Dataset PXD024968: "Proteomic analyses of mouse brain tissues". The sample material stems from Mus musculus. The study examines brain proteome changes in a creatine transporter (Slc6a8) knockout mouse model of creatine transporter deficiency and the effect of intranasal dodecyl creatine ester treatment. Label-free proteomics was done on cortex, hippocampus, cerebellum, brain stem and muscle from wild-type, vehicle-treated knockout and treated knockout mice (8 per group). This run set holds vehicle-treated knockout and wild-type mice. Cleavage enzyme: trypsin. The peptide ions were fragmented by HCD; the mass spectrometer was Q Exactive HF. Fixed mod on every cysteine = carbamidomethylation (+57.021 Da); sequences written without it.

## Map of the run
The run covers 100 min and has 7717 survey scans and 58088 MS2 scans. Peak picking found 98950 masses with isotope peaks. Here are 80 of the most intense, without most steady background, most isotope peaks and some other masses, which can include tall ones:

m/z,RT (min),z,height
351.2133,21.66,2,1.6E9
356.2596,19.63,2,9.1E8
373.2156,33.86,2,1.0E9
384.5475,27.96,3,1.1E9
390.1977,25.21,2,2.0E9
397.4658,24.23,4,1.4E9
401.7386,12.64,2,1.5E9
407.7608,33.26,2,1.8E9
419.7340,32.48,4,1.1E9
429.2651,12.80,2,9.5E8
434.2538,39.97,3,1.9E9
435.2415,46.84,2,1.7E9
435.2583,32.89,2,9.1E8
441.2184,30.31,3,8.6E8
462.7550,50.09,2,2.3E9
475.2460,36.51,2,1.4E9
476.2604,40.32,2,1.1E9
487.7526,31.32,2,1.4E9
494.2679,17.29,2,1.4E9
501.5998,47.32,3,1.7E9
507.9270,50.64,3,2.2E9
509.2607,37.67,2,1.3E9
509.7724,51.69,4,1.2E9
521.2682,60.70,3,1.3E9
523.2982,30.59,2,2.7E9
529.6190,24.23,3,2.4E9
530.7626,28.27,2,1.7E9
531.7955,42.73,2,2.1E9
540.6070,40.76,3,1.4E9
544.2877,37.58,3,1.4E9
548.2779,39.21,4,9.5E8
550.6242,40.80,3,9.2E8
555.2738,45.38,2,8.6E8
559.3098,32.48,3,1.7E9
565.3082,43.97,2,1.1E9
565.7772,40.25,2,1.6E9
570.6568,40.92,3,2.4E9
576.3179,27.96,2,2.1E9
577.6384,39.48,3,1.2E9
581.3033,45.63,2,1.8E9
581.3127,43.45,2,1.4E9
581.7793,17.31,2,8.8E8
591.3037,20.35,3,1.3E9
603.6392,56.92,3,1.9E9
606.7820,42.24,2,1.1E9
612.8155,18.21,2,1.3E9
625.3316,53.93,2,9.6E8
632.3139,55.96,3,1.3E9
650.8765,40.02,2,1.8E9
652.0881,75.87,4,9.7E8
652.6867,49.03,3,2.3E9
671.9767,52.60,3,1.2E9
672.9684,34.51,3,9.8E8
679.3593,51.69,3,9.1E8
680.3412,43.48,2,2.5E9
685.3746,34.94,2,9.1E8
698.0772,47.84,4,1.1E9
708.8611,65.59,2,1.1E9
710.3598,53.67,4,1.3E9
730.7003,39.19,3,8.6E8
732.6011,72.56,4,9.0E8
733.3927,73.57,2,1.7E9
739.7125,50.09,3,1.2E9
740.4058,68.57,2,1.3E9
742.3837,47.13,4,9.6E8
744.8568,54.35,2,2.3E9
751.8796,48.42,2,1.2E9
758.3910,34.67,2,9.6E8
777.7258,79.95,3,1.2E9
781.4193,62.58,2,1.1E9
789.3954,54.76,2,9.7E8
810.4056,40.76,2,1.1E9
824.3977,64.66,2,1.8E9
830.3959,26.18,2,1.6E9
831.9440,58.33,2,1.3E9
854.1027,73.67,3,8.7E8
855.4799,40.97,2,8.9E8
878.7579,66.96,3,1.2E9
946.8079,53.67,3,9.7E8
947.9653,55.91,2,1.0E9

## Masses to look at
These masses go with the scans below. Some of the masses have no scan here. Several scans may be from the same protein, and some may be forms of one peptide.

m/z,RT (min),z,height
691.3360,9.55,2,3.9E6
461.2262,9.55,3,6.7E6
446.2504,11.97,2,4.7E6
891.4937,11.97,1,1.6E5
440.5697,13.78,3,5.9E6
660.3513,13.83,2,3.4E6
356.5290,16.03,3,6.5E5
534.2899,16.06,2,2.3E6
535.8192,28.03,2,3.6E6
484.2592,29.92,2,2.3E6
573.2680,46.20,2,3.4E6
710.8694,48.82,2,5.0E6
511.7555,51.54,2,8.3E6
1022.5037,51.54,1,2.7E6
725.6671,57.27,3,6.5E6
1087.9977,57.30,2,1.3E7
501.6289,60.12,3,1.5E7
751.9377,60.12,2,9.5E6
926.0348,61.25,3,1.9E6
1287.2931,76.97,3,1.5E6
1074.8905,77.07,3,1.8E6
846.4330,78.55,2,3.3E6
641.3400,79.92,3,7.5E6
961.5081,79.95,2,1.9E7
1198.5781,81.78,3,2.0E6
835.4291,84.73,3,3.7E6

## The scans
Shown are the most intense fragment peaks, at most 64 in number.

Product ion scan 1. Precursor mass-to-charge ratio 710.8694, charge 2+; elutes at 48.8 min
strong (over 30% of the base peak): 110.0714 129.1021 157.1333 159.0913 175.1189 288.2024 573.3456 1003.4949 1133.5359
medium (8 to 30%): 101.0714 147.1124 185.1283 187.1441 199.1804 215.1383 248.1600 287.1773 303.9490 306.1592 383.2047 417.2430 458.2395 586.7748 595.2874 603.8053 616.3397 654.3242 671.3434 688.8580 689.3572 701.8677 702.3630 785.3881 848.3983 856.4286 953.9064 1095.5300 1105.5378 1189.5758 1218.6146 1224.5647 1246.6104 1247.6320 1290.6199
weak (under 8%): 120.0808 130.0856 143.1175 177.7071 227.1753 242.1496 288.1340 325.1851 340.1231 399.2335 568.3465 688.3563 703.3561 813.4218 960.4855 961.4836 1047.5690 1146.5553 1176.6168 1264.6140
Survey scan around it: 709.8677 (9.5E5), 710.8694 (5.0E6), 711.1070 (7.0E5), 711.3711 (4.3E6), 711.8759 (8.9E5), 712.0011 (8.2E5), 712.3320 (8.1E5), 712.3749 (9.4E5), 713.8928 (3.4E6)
Proposed peptide: ITWFANDRELR
Posterior probability: 99%
Source protein: Titin (Ttn, A2ASS6)
Labelled peaks: 288.2024 is y2; 159.0913 is immonium W; 175.1189 is y1; 1133.5359 is b9; 573.3456 is y4; 1003.4949 is y8-NH3; 856.4286 is y7-NH3; 702.3630 is parent-NH3++; 1105.5378 is a9; 383.2047 is b3-H2O; 603.8053 is y9++; 654.3242 is y10++; 187.1441 is a2; 1189.5758 is y9-NH3; 215.1383 is b2; 701.8677 is parent-H2O++; 417.2430 is y3; 1246.6104 is b10; 785.3881 is y6-NH3; 1290.6199 is y10-NH3; 671.3434 is y5-NH3; 595.2874 is y9-NH3++; 848.3983 is b7; 288.1340 is int(TW); 120.0808 is immonium F; 399.2335 is y3-H2O

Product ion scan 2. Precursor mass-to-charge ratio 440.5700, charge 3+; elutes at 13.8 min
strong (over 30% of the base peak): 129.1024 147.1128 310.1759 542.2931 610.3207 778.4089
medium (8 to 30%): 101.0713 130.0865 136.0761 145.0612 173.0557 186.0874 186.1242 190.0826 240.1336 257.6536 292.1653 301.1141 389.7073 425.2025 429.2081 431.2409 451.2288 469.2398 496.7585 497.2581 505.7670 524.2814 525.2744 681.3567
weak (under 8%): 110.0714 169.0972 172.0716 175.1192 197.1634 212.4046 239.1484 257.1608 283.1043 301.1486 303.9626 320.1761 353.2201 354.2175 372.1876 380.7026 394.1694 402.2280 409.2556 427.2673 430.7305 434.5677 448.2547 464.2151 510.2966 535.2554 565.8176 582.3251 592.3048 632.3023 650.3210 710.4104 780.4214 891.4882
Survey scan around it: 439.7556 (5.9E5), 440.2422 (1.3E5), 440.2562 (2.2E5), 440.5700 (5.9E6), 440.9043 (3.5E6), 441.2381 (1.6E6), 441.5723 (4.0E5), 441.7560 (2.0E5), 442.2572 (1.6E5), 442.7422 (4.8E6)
Proposed peptide: DGQKLPAGKDYK
Posterior probability: 99%
Source protein: Titin (Ttn, A2ASS6)
Labelled peaks: 129.1024 is y1-H2O; 310.1759 is y2; 542.2931 is b5; 778.4089 is y7; 147.1128 is y1; 610.3207 is y5; 681.3567 is y6; 505.7670 is b10++; 389.7073 is y7++; 469.2398 is int(PAGKD); 524.2814 is b5-H2O; 429.2081 is b4; 130.0865 is y1-NH3; 301.1141 is b3; 425.2025 is y3; 101.0713 is immonium Q; 145.0612 is a2; 173.0557 is b2; 186.1242 is int(GK); 136.0761 is immonium Y; 292.1653 is y2-H2O; 497.2581 is b10-NH3++; 496.7585 is b10-H2O++; 186.0874 is int(GQ); 402.2280 is y11+++; 632.3023 is int(PAGKDY); 448.2547 is b9++; 565.8176 is y10-NH3++; 427.2673 is int(GQKL); 510.2966 is y9++; 372.1876 is int(AGKD); 169.0972 is int(PA); 301.1486 is int(GKD); 464.2151 is int(GKDY); 283.1043 is b3-H2O; 891.4882 is y8; 380.7026 is y7-H2O++; 592.3048 is y5-H2O; 320.1761 is b6++; 257.1608 is int(QK); 434.5677 is parent-H2O+++

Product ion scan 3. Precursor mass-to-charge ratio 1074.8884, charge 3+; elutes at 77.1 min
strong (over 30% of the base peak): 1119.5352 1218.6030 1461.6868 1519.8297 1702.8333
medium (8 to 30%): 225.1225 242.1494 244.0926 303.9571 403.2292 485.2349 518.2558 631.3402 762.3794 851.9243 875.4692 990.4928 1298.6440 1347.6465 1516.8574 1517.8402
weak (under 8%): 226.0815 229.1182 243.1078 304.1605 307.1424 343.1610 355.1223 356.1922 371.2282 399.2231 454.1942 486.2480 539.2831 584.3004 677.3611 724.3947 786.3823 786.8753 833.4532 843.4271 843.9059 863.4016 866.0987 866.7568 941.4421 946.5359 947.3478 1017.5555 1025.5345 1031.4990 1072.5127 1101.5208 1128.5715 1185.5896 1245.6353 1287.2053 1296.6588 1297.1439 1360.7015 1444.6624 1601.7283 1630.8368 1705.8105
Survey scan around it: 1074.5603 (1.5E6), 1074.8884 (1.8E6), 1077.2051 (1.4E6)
Proposed peptide: unidentified

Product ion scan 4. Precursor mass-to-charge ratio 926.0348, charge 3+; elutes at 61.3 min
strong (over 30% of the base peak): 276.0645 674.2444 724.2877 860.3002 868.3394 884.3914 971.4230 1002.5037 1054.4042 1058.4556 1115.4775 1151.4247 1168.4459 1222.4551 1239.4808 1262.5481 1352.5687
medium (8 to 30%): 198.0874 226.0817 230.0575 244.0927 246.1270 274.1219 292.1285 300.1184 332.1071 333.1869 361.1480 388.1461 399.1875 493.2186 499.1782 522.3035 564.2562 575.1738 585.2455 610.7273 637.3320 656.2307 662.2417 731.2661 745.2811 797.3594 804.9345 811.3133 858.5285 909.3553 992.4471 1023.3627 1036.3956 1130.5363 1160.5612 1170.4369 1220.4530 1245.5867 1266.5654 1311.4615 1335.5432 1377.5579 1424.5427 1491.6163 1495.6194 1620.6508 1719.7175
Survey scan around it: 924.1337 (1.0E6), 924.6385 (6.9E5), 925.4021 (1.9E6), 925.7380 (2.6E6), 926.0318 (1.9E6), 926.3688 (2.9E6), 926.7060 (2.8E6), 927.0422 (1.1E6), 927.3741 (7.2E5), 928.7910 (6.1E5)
Proposed peptide: CDPSDVGEYQCIIANEGGSCACSAR
Posterior probability: 90%
Source protein: Titin (Ttn, A2ASS6)
Labelled peaks: 1239.4808 is y12; 1168.4459 is y11; 674.2444 is b6; 1352.5687 is y13; 1054.4042 is y10; 1151.4247 is b10; 868.3394 is y8; 1222.4551 is y12-NH3; 860.3002 is b8; 276.0645 is b2; 724.2877 is y6; 1311.4615 is b11; 811.3133 is y7; 333.1869 is y3; 300.1184 is int(DPS); 493.2186 is y4; 1424.5427 is b12; 564.2562 is y5; 1335.5432 is y13-NH3; 292.1285 is int(YQ); 575.1738 is b5; 1023.3627 is b9; 656.2307 is b6-H2O; 1036.3956 is y10-H2O; 274.1219 is int(CI); 731.2661 is b7; 246.1270 is int(CI-CO); 399.1875 is int(PSDV)
Probable second peptide in the scan: QDSGQYTFKVENDFGSSSCDAYLR, 3+, precursor 925.41. Ions: 244.0927 is b2; 388.1461 is b4; 522.3035 is y4; 637.3320 is y5; 797.3594 is y6; 884.3914 is y7; 971.4230 is y8; 1058.4556 is y9; 1115.4775 is y10; 1262.5481 is y11; 1491.6163 is y13; 1620.6508 is y14; 1719.7175 is y15

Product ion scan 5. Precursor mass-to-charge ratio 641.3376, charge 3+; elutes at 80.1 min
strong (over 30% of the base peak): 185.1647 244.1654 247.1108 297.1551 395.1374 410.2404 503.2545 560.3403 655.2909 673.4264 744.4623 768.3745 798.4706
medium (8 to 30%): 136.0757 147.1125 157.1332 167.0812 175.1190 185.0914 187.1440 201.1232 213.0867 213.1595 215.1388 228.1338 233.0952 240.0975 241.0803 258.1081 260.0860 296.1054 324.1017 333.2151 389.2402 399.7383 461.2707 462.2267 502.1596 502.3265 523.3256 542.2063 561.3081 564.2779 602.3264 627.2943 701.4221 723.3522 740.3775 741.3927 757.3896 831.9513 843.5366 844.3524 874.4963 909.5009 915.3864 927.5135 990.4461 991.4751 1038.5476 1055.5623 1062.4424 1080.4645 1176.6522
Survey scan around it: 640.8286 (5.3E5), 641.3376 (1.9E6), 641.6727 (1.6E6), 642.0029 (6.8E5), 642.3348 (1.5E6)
Proposed peptide: CYAFLLVQEPAQIIEK
Posterior probability: 90%
Source protein: Titin (Ttn, A2ASS6)
Labelled peaks: 798.4706 is y7; 297.1551 is int(PAQ); 768.3745 is b6; 655.2909 is b5; 410.2404 is int(PAQI); 395.1374 is b3; 136.0757 is immonium Y; 147.1125 is y1; 1038.5476 is y9-NH3; 927.5135 is y8; 399.7383 is y7++; 502.3265 is y4; 909.5009 is y8-H2O; 542.2063 is b4; 389.2402 is y3; 523.3256 is int(PAQII); 740.3775 is a6; 1055.5623 is y9; 627.2943 is a5; 701.4221 is y6; 324.1017 is b2; 296.1054 is a2
Probable second peptide in the scan: EMSGDVKDAFVAIVQSVK, 3+, precursor 641.67. Ions: 333.2151 is y3; 461.2707 is y4; 560.3403 is y5; 673.4264 is y6; 744.4623 is y7; 1080.4645 is b10

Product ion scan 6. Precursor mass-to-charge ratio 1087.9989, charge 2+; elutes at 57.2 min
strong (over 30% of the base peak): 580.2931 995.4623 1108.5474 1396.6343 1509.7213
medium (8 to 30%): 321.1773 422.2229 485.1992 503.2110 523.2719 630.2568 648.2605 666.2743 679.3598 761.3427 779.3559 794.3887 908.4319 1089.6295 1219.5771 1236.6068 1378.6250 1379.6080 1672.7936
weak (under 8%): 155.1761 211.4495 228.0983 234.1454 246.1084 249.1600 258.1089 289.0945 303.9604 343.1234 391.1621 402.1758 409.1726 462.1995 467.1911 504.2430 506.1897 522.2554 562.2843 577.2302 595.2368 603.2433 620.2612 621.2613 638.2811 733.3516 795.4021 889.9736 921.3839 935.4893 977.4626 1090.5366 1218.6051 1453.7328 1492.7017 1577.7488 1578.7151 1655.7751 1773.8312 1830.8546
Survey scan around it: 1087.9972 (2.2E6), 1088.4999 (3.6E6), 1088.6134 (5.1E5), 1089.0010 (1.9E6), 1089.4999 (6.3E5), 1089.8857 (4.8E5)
Proposed peptide: AADSGTYICQLSNDVGTTSSK
Posterior probability: 99%
Source protein: Titin (Ttn, A2ASS6)
Labelled peaks: 1396.6343 is y13; 995.4623 is y10; 580.2931 is y6; 1509.7213 is y14; 1108.5474 is y11; 679.3598 is y7; 648.2605 is b7-H2O; 908.4319 is y9; 1236.6068 is y12; 666.2743 is b7; 422.2229 is y4; 1672.7936 is y15; 1379.6080 is y13-NH3; 321.1773 is y3; 794.3887 is y8; 1219.5771 is y12-NH3; 485.1992 is b6-H2O; 761.3427 is b8-H2O; 779.3559 is b8; 503.2110 is b6; 1378.6250 is y13-H2O; 523.2719 is y5; 258.1089 is b3; 234.1454 is y2; 638.2811 is a7; 1090.5366 is y11-H2O; 409.1726 is int(SGTY); 562.2843 is y6-H2O; 1773.8312 is y16; 1492.7017 is y14-NH3; 1218.6051 is y12-H2O; 1830.8546 is y17; 921.3839 is b9-H2O; 228.0983 is int(SGT-H2O); 289.0945 is int(CQ); 246.1084 is int(SGT)

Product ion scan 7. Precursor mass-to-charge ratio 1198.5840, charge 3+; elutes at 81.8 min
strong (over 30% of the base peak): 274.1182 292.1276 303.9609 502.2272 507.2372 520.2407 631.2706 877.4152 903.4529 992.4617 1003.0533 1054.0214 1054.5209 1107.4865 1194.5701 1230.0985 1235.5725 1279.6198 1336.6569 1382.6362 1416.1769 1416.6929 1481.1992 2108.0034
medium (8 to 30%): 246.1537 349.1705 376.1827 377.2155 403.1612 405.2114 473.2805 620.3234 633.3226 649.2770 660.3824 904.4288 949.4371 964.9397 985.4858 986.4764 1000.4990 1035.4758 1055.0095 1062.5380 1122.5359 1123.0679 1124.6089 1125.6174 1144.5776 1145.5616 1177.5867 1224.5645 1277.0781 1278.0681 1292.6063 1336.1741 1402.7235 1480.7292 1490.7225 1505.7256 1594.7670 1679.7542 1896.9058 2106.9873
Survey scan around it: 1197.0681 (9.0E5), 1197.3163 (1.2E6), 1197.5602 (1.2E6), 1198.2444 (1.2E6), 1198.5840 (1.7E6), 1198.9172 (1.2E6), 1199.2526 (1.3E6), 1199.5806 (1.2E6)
Proposed peptide: GSFIDLECIVAGSHPISIQWFKDDQEISASDK with an M+1 precursor
Posterior probability: 99%
Source protein: Titin (Ttn, A2ASS6)
Labelled peaks: 274.1182 is b3-H2O; 1230.0985 is y22++; 1054.5209 is y18++ 13C; 507.2372 is y5; 1382.6362 is y12; 1107.4865 is y10; 877.4152 is y8; 292.1276 is b3; 1279.6198 is y23++; 502.2272 is b5-H2O; 1194.5701 is y21++; 1235.5725 is y11; 1416.1769 is y25++; 520.2407 is b5; 1054.0214 is y18++; 992.4617 is y9; 1896.9058 is y16; 376.1827 is int(FID); 1679.7542 is y14-NH3; 377.2155 is a4; 405.2114 is b4; 403.1612 is int(LEC); 1292.6063 is b23-NH3++; 349.1705 is y3; 1594.7670 is y28++; 620.3234 is y6; 1480.7292 is y26++; 1336.1741 is y24++; 1035.4758 is b9; 1122.5359 is y19++; 633.3226 is b6

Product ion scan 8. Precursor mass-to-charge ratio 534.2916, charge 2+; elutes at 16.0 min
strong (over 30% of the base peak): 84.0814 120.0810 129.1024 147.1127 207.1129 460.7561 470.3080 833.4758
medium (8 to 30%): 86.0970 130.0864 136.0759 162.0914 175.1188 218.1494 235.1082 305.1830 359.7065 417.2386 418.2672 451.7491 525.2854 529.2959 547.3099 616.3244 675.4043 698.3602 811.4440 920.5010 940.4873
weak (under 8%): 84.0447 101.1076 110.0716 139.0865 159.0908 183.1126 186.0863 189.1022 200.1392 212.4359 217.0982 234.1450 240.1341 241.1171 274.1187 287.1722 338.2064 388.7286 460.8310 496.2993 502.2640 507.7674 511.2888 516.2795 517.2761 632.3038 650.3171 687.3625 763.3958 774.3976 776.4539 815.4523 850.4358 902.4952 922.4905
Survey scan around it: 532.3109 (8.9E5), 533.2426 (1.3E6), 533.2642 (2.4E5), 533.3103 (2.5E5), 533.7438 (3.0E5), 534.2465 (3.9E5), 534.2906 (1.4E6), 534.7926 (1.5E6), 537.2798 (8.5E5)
Proposed peptide: FSGTKEISAK
Posterior probability: 99%
Source protein: Titin (Ttn, A2ASS6)
Labelled peaks: 120.0810 is immonium F; 129.1024 is y1-H2O; 460.7561 is y9++; 84.0814 is immonium K-NH3; 207.1129 is a2; 147.1127 is y1; 833.4758 is y8; 130.0864 is y1-NH3; 417.2386 is y8++; 235.1082 is b2; 525.2854 is parent-H2O++; 305.1830 is y3; 547.3099 is y5; 920.5010 is y9; 218.1494 is y2; 675.4043 is y6; 451.7491 is y9-H2O++; 418.2672 is y4; 86.0970 is immonium L/I; 529.2959 is y5-H2O; 274.1187 is b3-H2O; 650.3171 is b6; 776.4539 is y7; 200.1392 is y2-H2O; 388.7286 is y7++; 632.3038 is b6-H2O; 84.0447 is immonium E-H2O; 763.3958 is b7; 101.1076 is immonium K; 217.0982 is b2-H2O; 850.4358 is b8; 338.2064 is y6++; 287.1722 is y3-H2O; 902.4952 is y9-H2O

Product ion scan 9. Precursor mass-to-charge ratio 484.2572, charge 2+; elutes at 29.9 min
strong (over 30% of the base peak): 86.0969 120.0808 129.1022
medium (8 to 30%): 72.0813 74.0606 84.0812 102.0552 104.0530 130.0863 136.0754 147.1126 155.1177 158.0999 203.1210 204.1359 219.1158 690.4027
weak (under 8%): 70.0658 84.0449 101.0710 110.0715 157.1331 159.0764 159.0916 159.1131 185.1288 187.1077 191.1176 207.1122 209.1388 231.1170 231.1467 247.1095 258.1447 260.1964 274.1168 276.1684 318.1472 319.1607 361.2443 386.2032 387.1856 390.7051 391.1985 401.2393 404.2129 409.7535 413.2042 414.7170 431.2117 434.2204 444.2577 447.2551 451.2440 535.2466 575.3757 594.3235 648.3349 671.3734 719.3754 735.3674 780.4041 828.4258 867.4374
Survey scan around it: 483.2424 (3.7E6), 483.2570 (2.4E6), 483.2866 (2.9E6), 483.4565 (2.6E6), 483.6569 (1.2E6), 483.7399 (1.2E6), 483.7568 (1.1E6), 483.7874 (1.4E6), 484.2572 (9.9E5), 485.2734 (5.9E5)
Proposed peptide: VSWFKDGK with an M+1 precursor
Posterior probability: 99%
Source protein: Titin (Ttn, A2ASS6)
Labelled peaks: 129.1022 is y1-H2O; 120.0808 is immonium F; 84.0812 is immonium K-NH3; 72.0813 is immonium V; 147.1126 is y1; 130.0863 is y1-NH3; 204.1359 is y2; 159.0916 is immonium W; 594.3235 is y5; 159.1131 is a2; 434.2204 is y7++; 187.1077 is b2; 391.1985 is int(FKD); 390.7051 is y6++; 447.2551 is y4; 867.4374 is y7; 780.4041 is y6; 319.1607 is y3

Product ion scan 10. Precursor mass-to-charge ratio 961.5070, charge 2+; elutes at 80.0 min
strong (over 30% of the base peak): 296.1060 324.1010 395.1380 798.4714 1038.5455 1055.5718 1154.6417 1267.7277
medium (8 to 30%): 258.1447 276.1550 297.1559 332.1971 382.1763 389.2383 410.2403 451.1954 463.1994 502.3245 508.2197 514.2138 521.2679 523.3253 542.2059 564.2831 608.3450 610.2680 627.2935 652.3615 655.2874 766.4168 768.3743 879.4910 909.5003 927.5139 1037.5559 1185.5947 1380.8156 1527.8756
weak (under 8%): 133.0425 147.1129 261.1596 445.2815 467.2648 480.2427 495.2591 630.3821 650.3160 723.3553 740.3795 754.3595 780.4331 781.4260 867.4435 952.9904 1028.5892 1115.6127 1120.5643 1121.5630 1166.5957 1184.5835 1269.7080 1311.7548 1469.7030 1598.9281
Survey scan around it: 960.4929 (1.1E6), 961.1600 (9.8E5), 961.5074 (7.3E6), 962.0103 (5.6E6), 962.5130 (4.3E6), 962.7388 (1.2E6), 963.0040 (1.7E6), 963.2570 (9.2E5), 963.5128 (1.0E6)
Same neutral mass as scan 5, in a different charge state and at about the same time. Recurring here: that scan's b5, b6, y1, y3, y4, y7, y8 and y9.
Proposed peptide: CYAFLLVQEPAQIIEK
Posterior probability: 99%
Source protein: Titin (Ttn, A2ASS6)
Labelled peaks: 395.1380 is b3; 798.4714 is y7; 1154.6417 is y10; 1267.7277 is y11; 296.1060 is a2; 324.1010 is b2; 1055.5718 is y9; 1038.5455 is y9-NH3; 542.2059 is b4; 927.5139 is y8; 1380.8156 is y12; 297.1559 is int(PAQ); 655.2874 is b5; 909.5003 is y8-H2O; 410.2403 is int(PAQI); 768.3743 is b6; 1527.8756 is y13; 389.2383 is y3; 514.2138 is a4; 627.2935 is a5; 652.3615 is int(PAQIIE); 502.3245 is y4; 1037.5559 is y9-H2O; 523.3253 is int(PAQII); 332.1971 is int(AFL); 382.1763 is int(YAF); 258.1447 is y2-H2O; 276.1550 is y2; 495.2591 is int(YAFL); 740.3795 is a6; 630.3821 is y5; 1598.9281 is y14; 147.1129 is y1; 133.0425 is a1; 867.4435 is b7; 261.1596 is int(FL); 952.9904 is parent-NH3++; 445.2815 is int(AFLL)

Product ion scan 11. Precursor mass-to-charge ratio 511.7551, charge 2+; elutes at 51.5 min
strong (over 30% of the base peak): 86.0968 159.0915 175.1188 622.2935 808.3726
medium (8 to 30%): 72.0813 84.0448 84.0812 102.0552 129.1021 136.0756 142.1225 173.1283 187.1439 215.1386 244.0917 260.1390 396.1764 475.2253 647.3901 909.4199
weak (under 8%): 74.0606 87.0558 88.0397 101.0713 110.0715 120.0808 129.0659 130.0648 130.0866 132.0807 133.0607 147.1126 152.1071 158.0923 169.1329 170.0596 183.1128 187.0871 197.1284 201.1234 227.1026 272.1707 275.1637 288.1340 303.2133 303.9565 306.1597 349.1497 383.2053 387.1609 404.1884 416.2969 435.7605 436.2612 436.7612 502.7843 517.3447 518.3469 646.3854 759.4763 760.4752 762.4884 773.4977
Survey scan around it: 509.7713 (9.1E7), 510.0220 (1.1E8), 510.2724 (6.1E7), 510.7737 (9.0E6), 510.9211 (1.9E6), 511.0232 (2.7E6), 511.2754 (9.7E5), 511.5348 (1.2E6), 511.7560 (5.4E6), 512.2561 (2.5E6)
Proposed peptide: ITWFANDR
Posterior probability: 99%
Source protein: Titin (Ttn, A2ASS6)
Labelled peaks: 86.0968 is immonium L/I; 622.2935 is y5; 159.0915 is immonium W; 808.3726 is y6; 175.1188 is y1; 475.2253 is y4; 187.1439 is a2; 215.1386 is b2; 396.1764 is y6-NH3++; 909.4199 is y7; 260.1390 is int(TW-CO); 288.1340 is int(TW); 404.1884 is y3; 87.0558 is immonium N; 120.0808 is immonium F; 197.1284 is b2-H2O; 74.0606 is immonium T; 158.0923 is y1-NH3; 383.2053 is b3-H2O; 88.0397 is immonium D; 387.1609 is y3-NH3

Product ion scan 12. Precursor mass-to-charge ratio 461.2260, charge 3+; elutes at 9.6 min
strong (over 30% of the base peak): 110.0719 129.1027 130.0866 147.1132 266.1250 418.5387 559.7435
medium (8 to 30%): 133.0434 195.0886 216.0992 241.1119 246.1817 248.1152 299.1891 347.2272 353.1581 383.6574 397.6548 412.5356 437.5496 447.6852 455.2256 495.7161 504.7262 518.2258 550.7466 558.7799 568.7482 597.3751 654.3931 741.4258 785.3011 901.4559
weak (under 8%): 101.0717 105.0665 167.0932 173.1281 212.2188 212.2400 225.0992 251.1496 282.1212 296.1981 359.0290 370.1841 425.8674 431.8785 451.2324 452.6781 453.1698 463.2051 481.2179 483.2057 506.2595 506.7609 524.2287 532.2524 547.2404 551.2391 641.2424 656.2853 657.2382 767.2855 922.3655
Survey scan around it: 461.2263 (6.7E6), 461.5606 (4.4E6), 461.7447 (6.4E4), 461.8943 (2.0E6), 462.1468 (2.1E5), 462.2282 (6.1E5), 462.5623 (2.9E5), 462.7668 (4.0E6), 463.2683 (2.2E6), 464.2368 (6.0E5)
Proposed peptide: AGHSQCSGHLTVK
Posterior probability: 99%
Source protein: Titin (Ttn, A2ASS6)
Labelled peaks: 110.0719 is immonium H; 129.1027 is y1-H2O; 130.0866 is y1-NH3; 147.1132 is y1; 266.1250 is b3; 559.7435 is b11-H2O++; 418.5387 is y11+++; 347.2272 is y3; 901.4559 is y8; 299.1891 is y5++; 518.2258 is b10++; 246.1817 is y2; 216.0992 is int(SQ); 568.7482 is b11++; 195.0886 is int(GH); 133.0434 is immonium C(cam); 741.4258 is y7; 248.1152 is b3-H2O; 558.7799 is y10++; 437.5496 is y12+++; 654.3931 is y6; 597.3751 is y5; 353.1581 is b4; 455.2256 is parent-H2O+++; 241.1119 is b5++; 785.3011 is b8; 922.3655 is b9; 225.0992 is int(HS); 451.2324 is y8++; 167.0932 is int(GH-CO); 641.2424 is b6; 481.2179 is b5; 463.2051 is b5-H2O; 452.6781 is b9-H2O++; 767.2855 is b8-H2O; 282.1212 is int(GHS); 506.2595 is y9-H2O++; 453.1698 is b9-NH3++; 251.1496 is int(HL); 101.0717 is a2

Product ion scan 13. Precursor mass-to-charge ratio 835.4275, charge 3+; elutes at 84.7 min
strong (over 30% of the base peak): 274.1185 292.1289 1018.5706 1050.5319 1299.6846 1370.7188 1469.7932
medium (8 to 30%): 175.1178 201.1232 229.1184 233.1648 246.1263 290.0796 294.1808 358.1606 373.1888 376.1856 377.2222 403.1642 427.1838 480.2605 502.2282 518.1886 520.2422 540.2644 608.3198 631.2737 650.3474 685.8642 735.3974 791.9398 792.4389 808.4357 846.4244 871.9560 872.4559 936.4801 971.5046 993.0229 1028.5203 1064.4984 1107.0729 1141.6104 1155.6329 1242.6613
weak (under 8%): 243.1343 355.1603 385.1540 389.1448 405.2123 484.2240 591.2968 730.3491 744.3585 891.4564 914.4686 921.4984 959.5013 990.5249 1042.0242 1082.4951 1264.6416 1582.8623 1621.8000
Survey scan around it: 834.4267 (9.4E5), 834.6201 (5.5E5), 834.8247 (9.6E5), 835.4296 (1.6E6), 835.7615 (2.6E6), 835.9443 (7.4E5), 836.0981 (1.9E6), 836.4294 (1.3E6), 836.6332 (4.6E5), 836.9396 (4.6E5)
Proposed peptide: GSFIDLECIVAGSHPISIQWFK
Posterior probability: 99%
Source protein: Titin (Ttn, A2ASS6)
Labelled peaks: 274.1185 is b3-H2O; 1018.5706 is y8; 1370.7188 is y12; 1299.6846 is y11; 292.1289 is b3; 1050.5319 is y18++; 1469.7932 is y13; 872.4559 is y15++ 13C; 936.4801 is y16++; 294.1808 is y2; 871.9560 is y15++; 808.4357 is y6; 735.3974 is y13++; 480.2605 is y3; 502.2282 is b5-H2O; 1155.6329 is y9; 403.1642 is int(LEC); 993.0229 is y17++; 1242.6613 is y10; 518.1886 is int(DLEC); 376.1856 is int(FID); 201.1232 is int(IS); 608.3198 is y4; 229.1184 is int(ID); 685.8642 is y12++; 1107.0729 is y19++; 792.4389 is y14++ 13C; 358.1606 is int(DLE); 791.9398 is y14++; 290.0796 is int(EC); 650.3474 is y11++; 520.2422 is b5; 373.1888 is int(CIV); 744.3585 is b7-H2O; 385.1540 is int(LEC-H2O); 591.2968 is y4-NH3; 1582.8623 is y14; 405.2123 is b4; 1042.0242 is y18-NH3++; 243.1343 is int(LE)

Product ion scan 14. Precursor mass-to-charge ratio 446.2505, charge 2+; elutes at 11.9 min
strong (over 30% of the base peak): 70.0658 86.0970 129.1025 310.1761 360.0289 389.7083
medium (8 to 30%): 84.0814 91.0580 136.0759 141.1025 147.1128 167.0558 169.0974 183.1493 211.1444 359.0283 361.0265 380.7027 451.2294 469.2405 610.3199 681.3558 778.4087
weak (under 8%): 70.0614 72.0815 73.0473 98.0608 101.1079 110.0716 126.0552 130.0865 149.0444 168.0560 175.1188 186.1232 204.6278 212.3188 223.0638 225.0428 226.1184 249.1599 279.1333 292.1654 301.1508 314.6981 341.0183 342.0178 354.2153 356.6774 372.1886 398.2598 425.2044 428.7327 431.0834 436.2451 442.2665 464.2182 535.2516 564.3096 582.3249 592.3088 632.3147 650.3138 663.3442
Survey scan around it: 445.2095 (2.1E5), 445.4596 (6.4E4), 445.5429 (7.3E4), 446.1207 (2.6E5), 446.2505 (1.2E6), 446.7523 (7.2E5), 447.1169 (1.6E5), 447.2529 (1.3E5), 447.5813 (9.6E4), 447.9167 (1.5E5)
Compared with scan 2, this peptide measures about 428.20 Da lighter. Shared peaks include scan 2's y1, y2, y3, y5, y6, y7 and y7++.
Proposed peptide: LPAGKDYK
Posterior probability: 99%
Source protein: Titin (Ttn, A2ASS6)
Labelled peaks: 389.7083 is y7++; 310.1761 is y2; 70.0658 is immonium P; 86.0970 is immonium L/I; 129.1025 is y1-H2O; 469.2405 is int(PAGKD); 681.3558 is y6; 380.7027 is y7-H2O++; 84.0814 is immonium K-NH3; 183.1493 is a2; 147.1128 is y1; 136.0759 is immonium Y; 778.4087 is y7; 211.1444 is b2; 169.0974 is int(PA); 610.3199 is y5; 141.1025 is int(PA-CO); 582.3249 is b6; 130.0865 is y1-NH3; 372.1886 is int(AGKD); 354.2153 is int(PAGK); 292.1654 is y2-H2O; 226.1184 is int(PAG); 564.3096 is b6-H2O; 301.1508 is int(GKD); 186.1232 is int(GK); 425.2044 is y3; 592.3088 is y5-H2O; 663.3442 is y6-H2O; 101.1079 is immonium K

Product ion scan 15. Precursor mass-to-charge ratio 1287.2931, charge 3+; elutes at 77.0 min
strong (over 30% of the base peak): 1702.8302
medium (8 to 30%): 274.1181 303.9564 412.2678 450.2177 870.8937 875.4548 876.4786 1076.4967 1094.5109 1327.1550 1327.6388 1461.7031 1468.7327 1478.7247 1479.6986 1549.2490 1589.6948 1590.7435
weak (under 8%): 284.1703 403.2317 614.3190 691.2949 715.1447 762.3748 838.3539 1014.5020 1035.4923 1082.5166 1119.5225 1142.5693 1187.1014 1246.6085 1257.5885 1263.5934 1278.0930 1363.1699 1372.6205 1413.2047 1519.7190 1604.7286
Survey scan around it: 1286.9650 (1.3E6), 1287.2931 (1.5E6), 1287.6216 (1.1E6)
Proposed peptide: GSFIDLECIVAGSHPISIQ[+0.9840]WFKDDQEISASDKHK with an M+1 precursor
Posterior probability: 80%
Other contenders: GSFIDLECIVAGSHPISIQWFKDDQEISASDKHK with an M+2 precursor - 10%
The 1 Da shift has two readings: isotope or deamidation.
Source protein: Titin (Ttn, A2ASS6)
Labelled peaks for the leading candidate: 274.1181 is b3-H2O; 412.2678 is y3; 1549.2490 is y27++; 1327.6388 is y23++; 1363.1699 is y24++; 1142.5693 is y10; 762.3748 is b7; 1035.4923 is b9; 614.3190 is y5; 1257.5885 is y11; 284.1703 is y2; 1187.1014 is y20++; 1372.6205 is y12; 1246.6085 is y21-H2O++; 1014.5020 is y9

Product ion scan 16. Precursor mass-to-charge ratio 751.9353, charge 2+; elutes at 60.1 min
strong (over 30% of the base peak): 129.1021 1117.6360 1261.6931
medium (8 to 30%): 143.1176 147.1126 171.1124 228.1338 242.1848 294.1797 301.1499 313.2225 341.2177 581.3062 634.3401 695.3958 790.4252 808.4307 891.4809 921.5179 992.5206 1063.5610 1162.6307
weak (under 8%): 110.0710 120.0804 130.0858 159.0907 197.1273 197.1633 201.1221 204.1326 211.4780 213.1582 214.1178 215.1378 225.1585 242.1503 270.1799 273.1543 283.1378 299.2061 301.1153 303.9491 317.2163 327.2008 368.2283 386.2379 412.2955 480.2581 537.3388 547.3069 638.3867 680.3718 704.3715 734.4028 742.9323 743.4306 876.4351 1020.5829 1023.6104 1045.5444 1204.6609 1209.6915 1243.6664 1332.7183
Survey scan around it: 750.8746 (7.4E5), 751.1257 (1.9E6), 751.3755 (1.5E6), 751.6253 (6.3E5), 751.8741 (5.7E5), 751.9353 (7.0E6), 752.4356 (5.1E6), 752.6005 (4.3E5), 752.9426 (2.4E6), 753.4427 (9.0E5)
Proposed peptide: LKGSPVIQVTWFK
Posterior probability: 90%
Source protein: Titin (Ttn, A2ASS6)
Labelled peaks: 129.1021 is y1-H2O; 1261.6931 is y11; 1117.6360 is y9; 695.3958 is y12++; 242.1848 is b2; 581.3062 is y4; 790.4252 is y6-H2O; 294.1797 is y2; 147.1126 is y1; 808.4307 is y6; 921.5179 is y7; 1204.6609 is y10; 159.0907 is immonium W; 480.2581 is y3; 130.0858 is y1-NH3; 225.1585 is b2-NH3; 386.2379 is b4; 120.0804 is immonium F; 680.3718 is y5; 273.1543 is int(KGS); 638.3867 is int(PVIQVT); 299.2061 is b3; 1023.6104 is b10; 743.4306 is parent-H2O++ 13C; 537.3388 is int(PVIQV); 368.2283 is b4-H2O; 1243.6664 is y11-H2O; 1209.6915 is b11; 1020.5829 is y8; 742.9323 is parent-H2O++
Probable second peptide in the scan: AVGIVATTGVSTEIGK, 2+, precursor 751.92. Ions: 171.1124 is b2; 204.1326 is y2; 228.1338 is b3; 317.2163 is y3; 341.2177 is b4; 547.3069 is y5; 634.3401 is y6; 992.5206 is y10; 1063.5610 is y11; 1162.6307 is y12

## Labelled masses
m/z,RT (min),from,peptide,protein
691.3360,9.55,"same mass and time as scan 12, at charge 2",AGHSQCSGHLTVK,Ttn
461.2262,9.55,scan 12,AGHSQCSGHLTVK,Ttn
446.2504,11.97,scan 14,LPAGKDYK,Ttn
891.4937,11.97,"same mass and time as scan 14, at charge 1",LPAGKDYK,Ttn
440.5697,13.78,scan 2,DGQKLPAGKDYK,Ttn
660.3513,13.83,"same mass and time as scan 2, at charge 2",DGQKLPAGKDYK,Ttn
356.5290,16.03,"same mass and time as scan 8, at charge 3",FSGTKEISAK,Ttn
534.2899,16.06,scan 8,FSGTKEISAK,Ttn
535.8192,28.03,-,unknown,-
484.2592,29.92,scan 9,VSWFKDGK with an M+1 precursor,Ttn
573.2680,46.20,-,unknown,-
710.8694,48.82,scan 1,ITWFANDRELR,Ttn
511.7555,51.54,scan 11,ITWFANDR,Ttn
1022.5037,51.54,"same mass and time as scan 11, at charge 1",ITWFANDR,Ttn
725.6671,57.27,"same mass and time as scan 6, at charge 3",AADSGTYICQLSNDVGTTSSK,Ttn
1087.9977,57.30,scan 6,AADSGTYICQLSNDVGTTSSK,Ttn
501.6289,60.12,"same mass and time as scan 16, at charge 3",LKGSPVIQVTWFK,Ttn
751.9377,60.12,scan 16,LKGSPVIQVTWFK,Ttn
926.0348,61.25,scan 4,CDPSDVGEYQCIIANEGGSCACSAR,Ttn
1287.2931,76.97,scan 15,GSFIDLECIVAGSHPISIQ[+0.9840]WFKDDQEISASDKHK with an M+1 precursor (uncertain),Ttn
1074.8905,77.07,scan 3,unknown,-
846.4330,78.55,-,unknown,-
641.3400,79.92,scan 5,CYAFLLVQEPAQIIEK,Ttn
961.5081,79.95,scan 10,CYAFLLVQEPAQIIEK,Ttn
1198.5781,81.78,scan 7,GSFIDLECIVAGSHPISIQWFKDDQEISASDK with an M+1 precursor,Ttn
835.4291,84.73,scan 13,GSFIDLECIVAGSHPISIQWFK,Ttn

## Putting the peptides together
- Scans 1, 2, 4, 5, 6, 7, 8, 9, 10, 11, 12, 13, 14, 15 and 16: 14 peptides of Titin (Ttn, A2ASS6). These scans cover residues 4568-4579, 4649-4661, 5032-5039, 5219-5229, 5490-5499, 5577-5610, 5641-5653, 5720-5740, 5905-5929 and 6019-6034 of its 35213 residues.